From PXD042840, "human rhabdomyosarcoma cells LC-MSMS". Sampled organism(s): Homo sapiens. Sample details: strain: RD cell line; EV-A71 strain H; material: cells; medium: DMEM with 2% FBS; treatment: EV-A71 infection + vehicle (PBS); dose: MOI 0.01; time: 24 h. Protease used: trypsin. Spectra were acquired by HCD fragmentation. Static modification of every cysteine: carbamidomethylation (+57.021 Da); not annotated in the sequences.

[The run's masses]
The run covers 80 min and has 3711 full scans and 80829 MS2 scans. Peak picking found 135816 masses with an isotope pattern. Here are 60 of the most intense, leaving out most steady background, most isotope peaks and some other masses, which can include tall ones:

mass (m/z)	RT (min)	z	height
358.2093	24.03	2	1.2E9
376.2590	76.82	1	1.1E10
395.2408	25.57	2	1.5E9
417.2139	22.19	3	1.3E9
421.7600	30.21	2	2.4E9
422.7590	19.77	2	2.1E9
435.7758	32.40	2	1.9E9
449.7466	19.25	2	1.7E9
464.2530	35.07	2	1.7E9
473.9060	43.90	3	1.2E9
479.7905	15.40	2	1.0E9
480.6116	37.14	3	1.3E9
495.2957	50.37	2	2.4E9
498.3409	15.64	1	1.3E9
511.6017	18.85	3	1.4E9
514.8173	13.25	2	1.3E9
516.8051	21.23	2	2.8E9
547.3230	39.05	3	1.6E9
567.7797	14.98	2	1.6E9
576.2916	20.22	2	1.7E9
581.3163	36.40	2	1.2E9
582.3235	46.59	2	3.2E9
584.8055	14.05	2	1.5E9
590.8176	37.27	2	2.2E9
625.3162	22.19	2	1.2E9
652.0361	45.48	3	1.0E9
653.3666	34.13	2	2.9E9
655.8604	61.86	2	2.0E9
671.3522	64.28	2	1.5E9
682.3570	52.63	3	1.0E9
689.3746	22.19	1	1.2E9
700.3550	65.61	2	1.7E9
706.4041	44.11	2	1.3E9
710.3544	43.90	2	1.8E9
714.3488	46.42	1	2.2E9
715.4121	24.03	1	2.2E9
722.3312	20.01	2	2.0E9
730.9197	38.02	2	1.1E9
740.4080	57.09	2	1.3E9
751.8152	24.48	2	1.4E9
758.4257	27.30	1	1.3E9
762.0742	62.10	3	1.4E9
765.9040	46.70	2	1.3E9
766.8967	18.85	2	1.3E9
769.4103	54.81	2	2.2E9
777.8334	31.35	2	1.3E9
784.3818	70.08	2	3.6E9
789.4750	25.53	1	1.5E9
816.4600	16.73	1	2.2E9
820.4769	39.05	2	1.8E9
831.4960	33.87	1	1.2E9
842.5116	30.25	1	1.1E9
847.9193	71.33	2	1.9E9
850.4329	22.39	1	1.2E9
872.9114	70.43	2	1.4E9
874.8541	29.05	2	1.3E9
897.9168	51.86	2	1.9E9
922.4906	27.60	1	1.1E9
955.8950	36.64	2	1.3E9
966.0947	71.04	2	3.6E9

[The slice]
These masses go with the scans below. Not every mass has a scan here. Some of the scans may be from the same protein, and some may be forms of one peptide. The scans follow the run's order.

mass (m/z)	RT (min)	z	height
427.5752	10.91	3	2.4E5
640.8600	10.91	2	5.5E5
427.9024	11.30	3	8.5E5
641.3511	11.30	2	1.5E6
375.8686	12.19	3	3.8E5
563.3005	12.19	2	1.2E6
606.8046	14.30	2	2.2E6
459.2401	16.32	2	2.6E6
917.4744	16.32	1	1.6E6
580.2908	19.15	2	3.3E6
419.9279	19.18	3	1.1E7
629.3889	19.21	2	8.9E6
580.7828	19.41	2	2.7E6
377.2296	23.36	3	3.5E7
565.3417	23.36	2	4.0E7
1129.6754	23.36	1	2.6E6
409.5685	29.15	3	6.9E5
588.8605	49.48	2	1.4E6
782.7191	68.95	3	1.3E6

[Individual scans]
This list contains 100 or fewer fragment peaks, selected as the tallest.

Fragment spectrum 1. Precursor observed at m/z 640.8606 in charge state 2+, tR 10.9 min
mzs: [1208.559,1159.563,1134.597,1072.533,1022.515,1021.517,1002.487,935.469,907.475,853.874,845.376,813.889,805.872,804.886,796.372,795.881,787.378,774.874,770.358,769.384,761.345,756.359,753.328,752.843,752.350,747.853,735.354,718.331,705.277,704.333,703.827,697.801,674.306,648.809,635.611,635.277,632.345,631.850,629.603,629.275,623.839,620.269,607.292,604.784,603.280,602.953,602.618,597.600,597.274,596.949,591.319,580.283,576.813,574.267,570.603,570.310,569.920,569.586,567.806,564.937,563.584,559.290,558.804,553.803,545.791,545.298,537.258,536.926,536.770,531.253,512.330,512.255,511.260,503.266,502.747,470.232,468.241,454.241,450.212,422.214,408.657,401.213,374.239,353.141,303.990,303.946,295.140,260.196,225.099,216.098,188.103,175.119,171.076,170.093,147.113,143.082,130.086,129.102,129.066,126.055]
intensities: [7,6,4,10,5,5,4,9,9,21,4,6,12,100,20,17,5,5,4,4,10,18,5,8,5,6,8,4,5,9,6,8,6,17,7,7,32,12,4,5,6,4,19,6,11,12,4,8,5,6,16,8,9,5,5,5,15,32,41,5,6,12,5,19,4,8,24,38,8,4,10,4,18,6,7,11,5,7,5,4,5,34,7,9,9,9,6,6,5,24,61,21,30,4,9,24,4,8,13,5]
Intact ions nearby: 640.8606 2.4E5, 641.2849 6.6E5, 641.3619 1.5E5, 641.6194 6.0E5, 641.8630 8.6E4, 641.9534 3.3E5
Top hit: RLNKHEENLK, probability 0.90
Marked peaks: 567.806 [b9++]; 632.345 [precursor-NH3++]; 553.803 [y9-H2O++]; 511.260 [b8++]; 631.850 [precursor-H2O++]; 559.290 [b9-NH3++]; 512.330 [b4]; 147.113 [y1]; 907.475 [b7]; 129.102 [y1-H2O]; 502.747 [b8-NH3++]; 374.239 [y3]; 454.241 [b7++]; 260.196 [y2]; 1022.515 [b8 M+1]; 752.350 [y6-NH3]; 558.804 [b9-H2O++]; 1021.517 [b8]; 769.384 [y6]; 1134.597 [b9]; 130.086 [y1-NH3]

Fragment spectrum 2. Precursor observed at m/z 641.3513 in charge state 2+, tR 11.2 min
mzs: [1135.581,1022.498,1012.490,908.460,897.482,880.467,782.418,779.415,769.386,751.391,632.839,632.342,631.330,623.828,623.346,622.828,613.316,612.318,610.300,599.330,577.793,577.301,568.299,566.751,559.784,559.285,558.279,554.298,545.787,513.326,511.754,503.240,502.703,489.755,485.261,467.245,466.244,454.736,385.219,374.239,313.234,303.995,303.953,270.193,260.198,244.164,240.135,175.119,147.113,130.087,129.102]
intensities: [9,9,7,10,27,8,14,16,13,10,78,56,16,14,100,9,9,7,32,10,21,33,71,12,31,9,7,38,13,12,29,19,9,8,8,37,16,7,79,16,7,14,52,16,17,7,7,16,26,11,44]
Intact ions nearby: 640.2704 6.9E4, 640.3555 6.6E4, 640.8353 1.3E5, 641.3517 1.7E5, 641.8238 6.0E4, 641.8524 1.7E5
Compared with scan 1, this peptide measures about 0.98 Da heavier. Recurring here: that scan's y1, y2, y3 and y6. Moved by the same mass, divided by the ion's charge: scan 1's b7 to 908.460, b7++ to 454.736, b8 to 1022.498, b8++ to 511.754, b9 to 1135.581.
Top hit: RLN(+0.98)KHEENLK, probability 0.99
Marked peaks: 385.219 [b3]; 632.839 [precursor-NH3++]; 568.299 [b9++]; 632.342 [precursor-H2O++]; 129.102 [y1-H2O]; 554.298 [y9-H2O++]; 559.784 [b9-NH3++]; 511.754 [b8++]; 897.482 [y7]; 147.113 [y1]; 503.240 [b8-NH3++]; 260.198 [y2]; 270.193 [b2]; 779.415 [b6]; 374.239 [y3]; 769.386 [y6]; 130.087 [y1-NH3]; 908.460 [b7]; 1022.498 [b8]; 1135.581 [b9]; 559.285 [b9-H2O++]; 880.467 [y7-NH3]; 454.736 [b7++]; 1012.490 [y8]

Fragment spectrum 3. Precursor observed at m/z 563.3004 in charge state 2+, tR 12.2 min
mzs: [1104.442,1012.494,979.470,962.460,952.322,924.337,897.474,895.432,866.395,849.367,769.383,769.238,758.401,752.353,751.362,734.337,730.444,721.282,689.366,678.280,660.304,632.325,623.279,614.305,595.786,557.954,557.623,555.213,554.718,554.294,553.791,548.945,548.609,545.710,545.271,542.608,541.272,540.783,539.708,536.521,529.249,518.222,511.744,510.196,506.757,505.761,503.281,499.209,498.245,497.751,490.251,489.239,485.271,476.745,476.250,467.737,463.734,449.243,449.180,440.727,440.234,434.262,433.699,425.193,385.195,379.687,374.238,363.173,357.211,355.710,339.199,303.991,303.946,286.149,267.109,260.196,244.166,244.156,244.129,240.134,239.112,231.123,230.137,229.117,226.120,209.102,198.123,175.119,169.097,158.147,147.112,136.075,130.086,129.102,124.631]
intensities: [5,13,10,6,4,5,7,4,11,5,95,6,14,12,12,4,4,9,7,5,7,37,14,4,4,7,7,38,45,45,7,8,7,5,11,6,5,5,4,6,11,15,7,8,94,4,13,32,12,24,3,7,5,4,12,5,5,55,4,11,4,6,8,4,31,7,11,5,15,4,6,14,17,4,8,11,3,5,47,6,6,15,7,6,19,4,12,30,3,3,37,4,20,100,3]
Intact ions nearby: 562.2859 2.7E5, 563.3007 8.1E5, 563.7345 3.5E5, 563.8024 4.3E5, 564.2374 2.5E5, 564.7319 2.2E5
Against scan 2, the neutral mass is about 156.10 Da lighter. The peaks in common include scan 2's y1, y2, y3, y6, y7 and y8. Shifted by that mass, divided by the ion's charge: that scan's b3 to 229.117 (b2 here), b7 to 752.353 (b6 here), b8 to 866.395 (b7 here), b8++ to 433.699 (b7++ here), b9 to 979.470 (b8 here).
Top hit: LN(+0.98)KHEENLK, probability 0.99
Marked peaks: 129.102 [y1-H2O]; 769.383 [y6]; 506.757 [y8++]; 449.243 [y7++]; 244.129 [internal N(+0.98)K]; 554.294 [precursor-H2O++]; 147.112 [y1]; 632.325 [y5]; 385.195 [y6++]; 497.751 [y8-H2O++]; 130.086 [y1-NH3]; 357.211 [b3]; 503.281 [y4]; 1012.494 [y8]; 498.245 [y8-NH3++]; 752.353 [b6]; 751.362 [y6-H2O]; 260.196 [y2]; 374.238 [y3]; 440.727 [y7-NH3++]; 866.395 [b7]; 979.470 [b8]; 267.109 [internal HE]; 510.196 [internal HEEN]; 433.699 [b7++]; 897.474 [y7]; 239.112 [internal HE-CO]; 339.199 [b3-H2O]; 962.460 [b8-NH3]; 229.117 [b2]; 849.367 [b7-NH3]; 485.271 [y4-H2O]; 734.337 [b6-H2O]; 425.193 [b7-NH3++]; 440.234 [y7-H2O++]; 614.305 [y5-H2O]; 490.251 [b8++]

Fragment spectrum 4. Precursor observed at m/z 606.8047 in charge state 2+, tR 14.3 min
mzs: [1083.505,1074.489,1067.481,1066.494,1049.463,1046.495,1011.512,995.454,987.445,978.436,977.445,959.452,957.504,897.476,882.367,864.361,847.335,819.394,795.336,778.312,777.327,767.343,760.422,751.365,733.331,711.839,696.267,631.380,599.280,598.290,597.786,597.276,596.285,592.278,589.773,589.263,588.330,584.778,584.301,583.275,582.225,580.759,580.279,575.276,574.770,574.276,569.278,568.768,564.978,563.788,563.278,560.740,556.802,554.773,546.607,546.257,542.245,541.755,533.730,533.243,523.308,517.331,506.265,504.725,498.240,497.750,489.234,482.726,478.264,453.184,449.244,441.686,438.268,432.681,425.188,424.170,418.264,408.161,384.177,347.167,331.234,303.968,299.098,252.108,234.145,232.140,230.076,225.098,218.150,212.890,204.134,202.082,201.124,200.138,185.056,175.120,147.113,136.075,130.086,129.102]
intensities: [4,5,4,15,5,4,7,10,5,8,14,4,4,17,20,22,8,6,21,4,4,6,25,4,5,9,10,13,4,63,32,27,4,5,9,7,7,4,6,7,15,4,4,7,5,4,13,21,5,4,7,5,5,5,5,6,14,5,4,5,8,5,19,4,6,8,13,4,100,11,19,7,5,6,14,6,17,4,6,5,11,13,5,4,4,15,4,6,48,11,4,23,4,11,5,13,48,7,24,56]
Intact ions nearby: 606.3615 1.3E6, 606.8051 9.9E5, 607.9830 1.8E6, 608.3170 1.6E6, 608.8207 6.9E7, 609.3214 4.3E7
Top hit: SNNHENVSLAK, probability 0.99
Marked peaks: 598.290 [precursor-NH3++]; 129.102 [y1-H2O]; 147.113 [y1]; 218.150 [y2]; 597.786 [precursor-H2O++]; 760.422 [y7]; 130.086 [y1-NH3]; 202.082 [b2]; 864.361 [b8-H2O]; 795.336 [b7]; 882.367 [b8]; 506.265 [y9++]; 449.244 [y8++]; 418.264 [y4]; 897.476 [y8]; 582.225 [b5]; 1066.494 [b10]; 425.188 [a4]; 977.445 [b9-H2O]; 631.380 [y6]; 331.234 [y3]; 200.138 [y2-H2O]; 453.184 [b4]; 696.267 [b6]; 995.454 [b9]; 497.750 [y9-NH3++]; 978.436 [b9-NH3]; 441.686 [b8++]; 563.278 [y10++]; 1011.512 [y9]; 432.681 [b8-H2O++]; 767.343 [a7]; 554.773 [y10-NH3++]; 1049.463 [b10-NH3]; 517.331 [y5]; 299.098 [b3-NH3]; 185.056 [b2-NH3]; 778.312 [b7-NH3]; 201.124 [y2-NH3]; 252.108 [internal NH]; 777.327 [b7-H2O]

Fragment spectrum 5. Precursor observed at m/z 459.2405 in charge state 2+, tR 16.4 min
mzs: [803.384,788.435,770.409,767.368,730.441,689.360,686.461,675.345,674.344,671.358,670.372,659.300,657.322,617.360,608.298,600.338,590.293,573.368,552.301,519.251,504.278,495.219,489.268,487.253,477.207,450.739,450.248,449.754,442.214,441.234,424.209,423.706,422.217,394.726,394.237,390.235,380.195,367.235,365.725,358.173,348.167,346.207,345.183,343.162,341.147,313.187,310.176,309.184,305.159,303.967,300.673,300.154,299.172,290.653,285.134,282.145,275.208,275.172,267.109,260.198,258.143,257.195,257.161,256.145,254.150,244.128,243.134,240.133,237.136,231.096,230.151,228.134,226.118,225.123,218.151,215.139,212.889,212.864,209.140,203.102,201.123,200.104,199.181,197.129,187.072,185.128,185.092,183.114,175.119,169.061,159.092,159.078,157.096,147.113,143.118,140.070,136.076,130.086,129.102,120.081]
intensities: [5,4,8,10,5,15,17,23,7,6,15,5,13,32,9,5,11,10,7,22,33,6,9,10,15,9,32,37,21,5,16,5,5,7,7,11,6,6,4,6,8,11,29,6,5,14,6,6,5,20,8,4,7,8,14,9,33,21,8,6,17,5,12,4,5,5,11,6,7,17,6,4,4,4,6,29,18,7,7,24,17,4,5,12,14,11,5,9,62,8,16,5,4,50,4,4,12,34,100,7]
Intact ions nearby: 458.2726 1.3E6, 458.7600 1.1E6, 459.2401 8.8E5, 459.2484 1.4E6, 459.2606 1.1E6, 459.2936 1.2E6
Top hit: EVHELYK, probability 0.99
Marked peaks: 129.102 [y1-H2O]; 147.113 [y1]; 130.086 [y1-NH3]; 345.183 [y5++]; 201.123 [a2]; 689.360 [y5]; 477.207 [b4-H2O]; 136.076 [immonium Y]; 590.293 [b5-H2O]; 608.298 [b5]; 348.167 [b3-H2O]; 770.409 [y6-H2O]; 552.301 [y4]; 310.176 [y2]; 671.358 [y5-H2O]; 495.219 [b4]; 788.435 [y6]

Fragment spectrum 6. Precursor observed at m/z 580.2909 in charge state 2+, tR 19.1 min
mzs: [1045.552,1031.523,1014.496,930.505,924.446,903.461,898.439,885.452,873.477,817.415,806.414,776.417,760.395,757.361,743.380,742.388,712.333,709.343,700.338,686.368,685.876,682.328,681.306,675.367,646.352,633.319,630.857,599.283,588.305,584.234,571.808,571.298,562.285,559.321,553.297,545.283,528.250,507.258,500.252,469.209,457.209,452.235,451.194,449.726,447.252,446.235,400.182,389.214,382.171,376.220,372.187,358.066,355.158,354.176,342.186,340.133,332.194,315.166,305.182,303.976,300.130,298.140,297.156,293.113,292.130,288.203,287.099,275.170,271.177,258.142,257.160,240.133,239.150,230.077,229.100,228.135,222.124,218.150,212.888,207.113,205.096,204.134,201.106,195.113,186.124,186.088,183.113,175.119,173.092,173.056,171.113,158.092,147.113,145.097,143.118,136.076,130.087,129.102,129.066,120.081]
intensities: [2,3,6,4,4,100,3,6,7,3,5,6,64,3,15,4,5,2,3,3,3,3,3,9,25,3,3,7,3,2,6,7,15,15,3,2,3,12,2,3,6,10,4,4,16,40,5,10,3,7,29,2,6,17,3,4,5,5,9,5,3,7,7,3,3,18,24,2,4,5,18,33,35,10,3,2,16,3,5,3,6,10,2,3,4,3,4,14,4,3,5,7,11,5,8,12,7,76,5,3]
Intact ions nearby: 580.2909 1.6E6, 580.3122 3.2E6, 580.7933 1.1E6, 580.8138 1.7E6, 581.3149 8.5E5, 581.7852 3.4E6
Top hit: GGDGINSIGGGQK, probability 0.99
Marked peaks: 129.102 [y1-H2O]; 760.395 [y8]; 446.235 [y5]; 372.187 [y4-NH3]; 646.352 [y7]; 287.099 [b4]; 257.160 [y2-H2O]; 559.321 [y6]; 147.113 [y1]; 389.214 [y4]; 230.077 [b3]; 130.087 [y1-NH3]; 873.477 [y9]; 332.194 [y3]; 400.182 [b5]; 258.142 [y2-NH3]; 315.166 [y3-NH3]; 930.505 [y10]; 742.388 [y8-H2O]; 382.171 [b5-H2O]; 300.130 [internal GGGQ]; 275.170 [y2]; 228.135 [internal IGG]; 584.234 [b7-NH3]

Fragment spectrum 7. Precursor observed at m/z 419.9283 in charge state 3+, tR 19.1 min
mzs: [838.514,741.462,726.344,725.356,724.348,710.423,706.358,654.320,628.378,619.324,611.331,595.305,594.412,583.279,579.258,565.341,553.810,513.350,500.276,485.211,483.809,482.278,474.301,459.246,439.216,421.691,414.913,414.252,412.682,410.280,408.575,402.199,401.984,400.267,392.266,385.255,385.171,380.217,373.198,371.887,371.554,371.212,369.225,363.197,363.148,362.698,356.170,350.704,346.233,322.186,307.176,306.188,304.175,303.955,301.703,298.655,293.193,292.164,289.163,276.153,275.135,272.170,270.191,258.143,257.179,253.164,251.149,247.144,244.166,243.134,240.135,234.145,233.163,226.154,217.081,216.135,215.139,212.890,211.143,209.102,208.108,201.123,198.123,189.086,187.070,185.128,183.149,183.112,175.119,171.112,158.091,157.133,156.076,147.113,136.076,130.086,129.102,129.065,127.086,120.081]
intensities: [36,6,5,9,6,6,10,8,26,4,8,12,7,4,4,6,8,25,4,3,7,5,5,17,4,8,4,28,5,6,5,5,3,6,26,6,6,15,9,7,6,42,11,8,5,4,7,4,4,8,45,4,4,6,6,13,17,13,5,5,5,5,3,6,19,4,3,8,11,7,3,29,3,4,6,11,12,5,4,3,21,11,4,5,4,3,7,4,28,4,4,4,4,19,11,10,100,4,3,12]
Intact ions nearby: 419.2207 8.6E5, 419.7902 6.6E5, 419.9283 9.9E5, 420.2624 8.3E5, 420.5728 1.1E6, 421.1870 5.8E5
Top hit: KYKPLDLRPK, probability 0.99
Marked peaks: 129.102 [y1-H2O]; 838.514 [y7]; 414.252 [precursor-NH3+++]; 392.266 [a3]; 628.378 [y5]; 513.350 [y4]; 147.113 [y1]; 257.179 [y4++]; 292.164 [b2]; 136.076 [immonium Y]; 244.166 [y2]; 130.086 [y1-NH3]; 483.809 [y8++]; 741.462 [y6]; 400.267 [y3]; 565.341 [y9++]; 226.154 [y2-H2O]

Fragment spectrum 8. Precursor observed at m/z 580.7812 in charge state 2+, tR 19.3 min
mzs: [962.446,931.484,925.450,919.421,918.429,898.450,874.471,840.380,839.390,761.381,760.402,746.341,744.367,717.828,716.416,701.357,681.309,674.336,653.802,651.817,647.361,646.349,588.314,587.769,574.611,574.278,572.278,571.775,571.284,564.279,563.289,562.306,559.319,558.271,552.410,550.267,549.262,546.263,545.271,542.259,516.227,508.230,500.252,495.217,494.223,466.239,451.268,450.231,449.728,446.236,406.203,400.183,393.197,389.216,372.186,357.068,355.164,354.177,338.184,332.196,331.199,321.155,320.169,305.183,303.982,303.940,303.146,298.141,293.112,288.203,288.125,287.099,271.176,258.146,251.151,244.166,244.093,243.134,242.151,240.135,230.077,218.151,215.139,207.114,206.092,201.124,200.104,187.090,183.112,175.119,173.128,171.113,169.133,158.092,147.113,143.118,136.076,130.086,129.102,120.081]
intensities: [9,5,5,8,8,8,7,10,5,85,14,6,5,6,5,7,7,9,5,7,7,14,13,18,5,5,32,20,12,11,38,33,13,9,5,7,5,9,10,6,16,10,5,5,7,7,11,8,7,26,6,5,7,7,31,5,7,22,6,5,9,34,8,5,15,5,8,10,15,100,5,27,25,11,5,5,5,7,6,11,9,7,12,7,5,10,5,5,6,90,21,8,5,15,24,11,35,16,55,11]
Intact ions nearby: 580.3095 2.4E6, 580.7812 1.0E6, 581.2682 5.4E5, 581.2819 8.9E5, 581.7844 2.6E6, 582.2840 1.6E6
Against scan 6, the neutral mass is about 0.98 Da heavier. The peaks in common include that scan's b4, b5, y1, y3, y4, y5, y6 and y7. Moved by the same mass: scan 6's y8 to 761.381, y9 to 874.471, y10 to 931.484.
Top hit: GGDGIN(+0.98)SIGGGQK, probability 0.99
Marked peaks: 761.381 [y8]; 129.102 [y1-H2O]; 372.186 [y4-NH3]; 287.099 [b4]; 446.236 [y5]; 147.113 [y1]; 571.775 [precursor-H2O++]; 130.086 [y1-NH3]; 646.349 [y7]; 559.319 [y6]; 258.146 [y2-NH3]; 230.077 [b3]; 389.216 [y4]; 466.239 [y10++]; 874.471 [y9]; 400.183 [b5]; 332.196 [y3]; 931.484 [y10]

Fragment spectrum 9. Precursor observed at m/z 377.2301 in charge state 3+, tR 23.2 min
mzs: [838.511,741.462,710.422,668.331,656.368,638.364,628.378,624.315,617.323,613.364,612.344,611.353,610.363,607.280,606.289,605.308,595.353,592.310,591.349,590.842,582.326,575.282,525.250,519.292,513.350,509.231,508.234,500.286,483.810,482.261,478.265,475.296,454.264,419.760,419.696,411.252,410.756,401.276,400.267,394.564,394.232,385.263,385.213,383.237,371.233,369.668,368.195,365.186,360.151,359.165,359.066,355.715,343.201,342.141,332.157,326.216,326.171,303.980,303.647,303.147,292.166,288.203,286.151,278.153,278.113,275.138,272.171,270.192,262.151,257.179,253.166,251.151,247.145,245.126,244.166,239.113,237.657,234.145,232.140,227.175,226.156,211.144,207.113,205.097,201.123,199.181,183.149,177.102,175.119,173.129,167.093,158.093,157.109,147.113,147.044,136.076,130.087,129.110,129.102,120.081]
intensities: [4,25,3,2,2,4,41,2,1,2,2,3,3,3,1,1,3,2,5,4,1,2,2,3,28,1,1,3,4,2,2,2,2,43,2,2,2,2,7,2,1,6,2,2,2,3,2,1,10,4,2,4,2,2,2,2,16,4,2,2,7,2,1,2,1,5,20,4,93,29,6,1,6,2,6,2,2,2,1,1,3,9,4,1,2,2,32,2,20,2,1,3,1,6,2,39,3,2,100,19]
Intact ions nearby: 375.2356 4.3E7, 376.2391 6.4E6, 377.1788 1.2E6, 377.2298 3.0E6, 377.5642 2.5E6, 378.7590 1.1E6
Compared with scan 7, the neutral mass is about 128.09 Da lighter. Shared peaks include that scan's y2, y3, y4, y4++, y5, y6, y7 and y8++.
Top hit: YKPLDLRPK, probability 0.99
Marked peaks: 129.102 [y1-H2O]; 419.760 [y7++]; 628.378 [y5]; 136.076 [immonium Y]; 257.179 [y4++]; 513.350 [y4]; 741.462 [y6]; 326.171 [internal PLD]; 400.267 [y3]; 292.166 [b2]; 244.166 [y2]; 147.113 [y1]; 275.138 [b2-NH3]; 838.511 [y7]; 483.810 [y8++]; 130.087 [y1-NH3]; 610.363 [y5-H2O]; 226.156 [y2-H2O]; 595.353 [internal PLDLR]; 611.353 [y5-NH3]; 411.252 [y7-NH3++]; 475.296 [y8-NH3++]; 371.233 [y6++]; 454.264 [internal KPLD]; 410.756 [y7-H2O++]; 383.237 [y3-NH3]; 617.323 [b5]

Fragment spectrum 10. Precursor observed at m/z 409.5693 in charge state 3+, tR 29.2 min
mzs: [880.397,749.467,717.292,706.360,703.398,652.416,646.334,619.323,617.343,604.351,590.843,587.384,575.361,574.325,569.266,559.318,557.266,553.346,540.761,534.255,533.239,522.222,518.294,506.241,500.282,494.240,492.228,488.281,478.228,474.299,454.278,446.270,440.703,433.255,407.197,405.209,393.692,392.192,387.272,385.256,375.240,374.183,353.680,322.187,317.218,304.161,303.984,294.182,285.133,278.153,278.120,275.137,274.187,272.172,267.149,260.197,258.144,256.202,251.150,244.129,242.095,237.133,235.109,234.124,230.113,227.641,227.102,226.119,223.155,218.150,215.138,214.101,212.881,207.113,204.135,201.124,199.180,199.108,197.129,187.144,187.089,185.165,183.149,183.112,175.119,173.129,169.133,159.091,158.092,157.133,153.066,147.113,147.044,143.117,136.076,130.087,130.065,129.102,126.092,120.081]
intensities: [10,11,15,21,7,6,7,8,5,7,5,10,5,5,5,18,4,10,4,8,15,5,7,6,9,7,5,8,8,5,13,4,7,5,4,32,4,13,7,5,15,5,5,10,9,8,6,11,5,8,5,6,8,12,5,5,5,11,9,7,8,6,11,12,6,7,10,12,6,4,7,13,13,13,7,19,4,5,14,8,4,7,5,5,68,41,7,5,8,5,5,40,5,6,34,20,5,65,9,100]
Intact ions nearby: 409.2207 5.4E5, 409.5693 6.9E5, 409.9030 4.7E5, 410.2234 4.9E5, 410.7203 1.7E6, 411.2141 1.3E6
Top hit: ADKYPVVHIGK, probability 0.99
Marked peaks: 129.102 [y1-H2O]; 147.113 [y1]; 136.076 [immonium Y]; 130.087 [y1-NH3]; 375.240 [y7++]; 454.278 [y4]; 749.467 [y7]; 553.346 [y5]; 317.218 [y3]; 478.228 [b4]; 204.135 [y2]; 227.641 [y4++]; 652.416 [y6]; 557.266 [b5-H2O]

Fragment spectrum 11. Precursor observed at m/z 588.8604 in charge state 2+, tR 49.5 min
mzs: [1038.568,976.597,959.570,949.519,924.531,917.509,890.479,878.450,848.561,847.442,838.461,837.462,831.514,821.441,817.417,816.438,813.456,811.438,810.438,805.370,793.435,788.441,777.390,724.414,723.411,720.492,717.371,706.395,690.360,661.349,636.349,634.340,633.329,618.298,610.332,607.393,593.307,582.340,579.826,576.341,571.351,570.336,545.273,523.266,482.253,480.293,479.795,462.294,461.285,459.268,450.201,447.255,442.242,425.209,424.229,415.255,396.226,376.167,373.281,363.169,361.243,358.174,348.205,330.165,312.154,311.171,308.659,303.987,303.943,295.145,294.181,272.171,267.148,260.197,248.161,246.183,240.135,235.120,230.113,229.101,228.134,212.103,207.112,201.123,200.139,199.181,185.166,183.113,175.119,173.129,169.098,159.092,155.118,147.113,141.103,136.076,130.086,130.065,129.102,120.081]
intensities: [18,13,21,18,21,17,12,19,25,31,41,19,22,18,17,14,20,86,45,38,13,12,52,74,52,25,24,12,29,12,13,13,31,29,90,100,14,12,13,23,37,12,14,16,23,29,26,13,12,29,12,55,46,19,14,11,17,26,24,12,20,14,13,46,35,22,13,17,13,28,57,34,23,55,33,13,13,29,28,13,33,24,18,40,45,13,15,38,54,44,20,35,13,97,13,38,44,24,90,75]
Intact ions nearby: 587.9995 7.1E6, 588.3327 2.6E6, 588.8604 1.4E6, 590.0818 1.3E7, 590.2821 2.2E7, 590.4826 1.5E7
Top hit: no confident match

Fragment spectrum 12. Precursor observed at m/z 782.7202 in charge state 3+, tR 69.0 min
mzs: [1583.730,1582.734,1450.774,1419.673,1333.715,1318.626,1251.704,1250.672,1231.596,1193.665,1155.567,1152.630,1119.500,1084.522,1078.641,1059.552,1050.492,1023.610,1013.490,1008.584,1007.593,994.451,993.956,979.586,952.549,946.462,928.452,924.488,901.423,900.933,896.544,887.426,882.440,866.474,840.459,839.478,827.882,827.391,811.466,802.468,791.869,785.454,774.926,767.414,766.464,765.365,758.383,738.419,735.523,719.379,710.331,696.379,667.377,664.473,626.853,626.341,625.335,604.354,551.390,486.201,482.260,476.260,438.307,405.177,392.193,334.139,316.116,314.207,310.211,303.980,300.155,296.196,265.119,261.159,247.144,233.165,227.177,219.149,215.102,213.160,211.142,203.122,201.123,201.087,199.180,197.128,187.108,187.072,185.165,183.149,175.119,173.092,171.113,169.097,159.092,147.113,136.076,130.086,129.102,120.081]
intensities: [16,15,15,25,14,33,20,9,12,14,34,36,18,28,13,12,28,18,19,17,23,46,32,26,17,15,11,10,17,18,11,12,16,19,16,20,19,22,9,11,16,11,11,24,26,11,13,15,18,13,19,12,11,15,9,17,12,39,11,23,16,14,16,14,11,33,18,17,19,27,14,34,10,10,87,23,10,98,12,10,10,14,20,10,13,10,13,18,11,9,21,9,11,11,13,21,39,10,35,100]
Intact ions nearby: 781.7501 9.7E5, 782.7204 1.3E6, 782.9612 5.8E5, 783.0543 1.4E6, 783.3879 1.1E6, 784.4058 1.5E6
Top hit: VFIGEFAYTYAAMYDKGPFR, probability 0.99
Marked peaks: 120.081 [immonium F]; 219.149 [a2]; 247.144 [b2]; 994.451 [y17++ M+1]; 136.076 [immonium Y]; 604.354 [y5]; 1155.567 [y10]; 1318.626 [y11]; 334.139 [internal GEF]; 993.956 [y17++]; 1050.492 [y18++]; 1084.522 [y9]; 1419.673 [y12]; 827.391 [y14++]; 175.119 [y1]; 710.331 [y12++]; 1013.490 [y8]; 900.933 [y15++]; 1583.730 [y13 M+1]; 791.869 [y13++]; 882.440 [y7]; 1582.734 [y13]; 405.177 [internal GEFA]; 300.155 [internal IGE]; 476.260 [y4]; 719.379 [y6]

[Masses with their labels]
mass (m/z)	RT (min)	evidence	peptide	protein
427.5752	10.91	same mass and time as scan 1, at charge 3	RLNKHEENLK	RPL35
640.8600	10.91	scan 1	RLNKHEENLK	RPL35
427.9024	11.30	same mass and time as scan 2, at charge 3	RLN(+0.98)KHEENLK	RPL35
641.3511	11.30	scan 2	RLN(+0.98)KHEENLK	RPL35
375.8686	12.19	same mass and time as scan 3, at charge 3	LN(+0.98)KHEENLK	RPL35
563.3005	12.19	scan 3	LN(+0.98)KHEENLK	RPL35
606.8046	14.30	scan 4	SNNHENVSLAK	YTHDC1
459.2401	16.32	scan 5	EVHELYK	RO60
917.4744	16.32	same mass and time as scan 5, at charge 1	EVHELYK	RO60
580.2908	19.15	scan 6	GGDGINSIGGGQK	PLOD2
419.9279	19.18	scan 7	KYKPLDLRPK	RPL35
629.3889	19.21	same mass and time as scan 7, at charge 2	KYKPLDLRPK	RPL35
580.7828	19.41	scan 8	GGDGIN(+0.98)SIGGGQK	PLOD2
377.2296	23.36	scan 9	YKPLDLRPK	RPL35
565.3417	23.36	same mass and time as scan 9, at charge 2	YKPLDLRPK	RPL35
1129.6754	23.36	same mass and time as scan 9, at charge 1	YKPLDLRPK	RPL35
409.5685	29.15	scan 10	ADKYPVVHIGK	PLOD2
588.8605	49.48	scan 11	no label	-
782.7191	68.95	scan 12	VFIGEFAYTYAAMYDKGPFR	NQO1

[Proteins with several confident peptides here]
- Scans 1, 2, 3, 7 and 9: 4 peptides of Large ribosomal subunit protein uL29 (RPL35, P42766). These scans cover residues 77-86 and 94-103 of its 123 residues.
- Scans 6, 8 and 10: 2 peptides of Procollagen-lysine,2-oxoglutarate 5-dioxygenase 2 (PLOD2, O00469). These scans cover residues 77-89 and 151-161 of its 737 residues.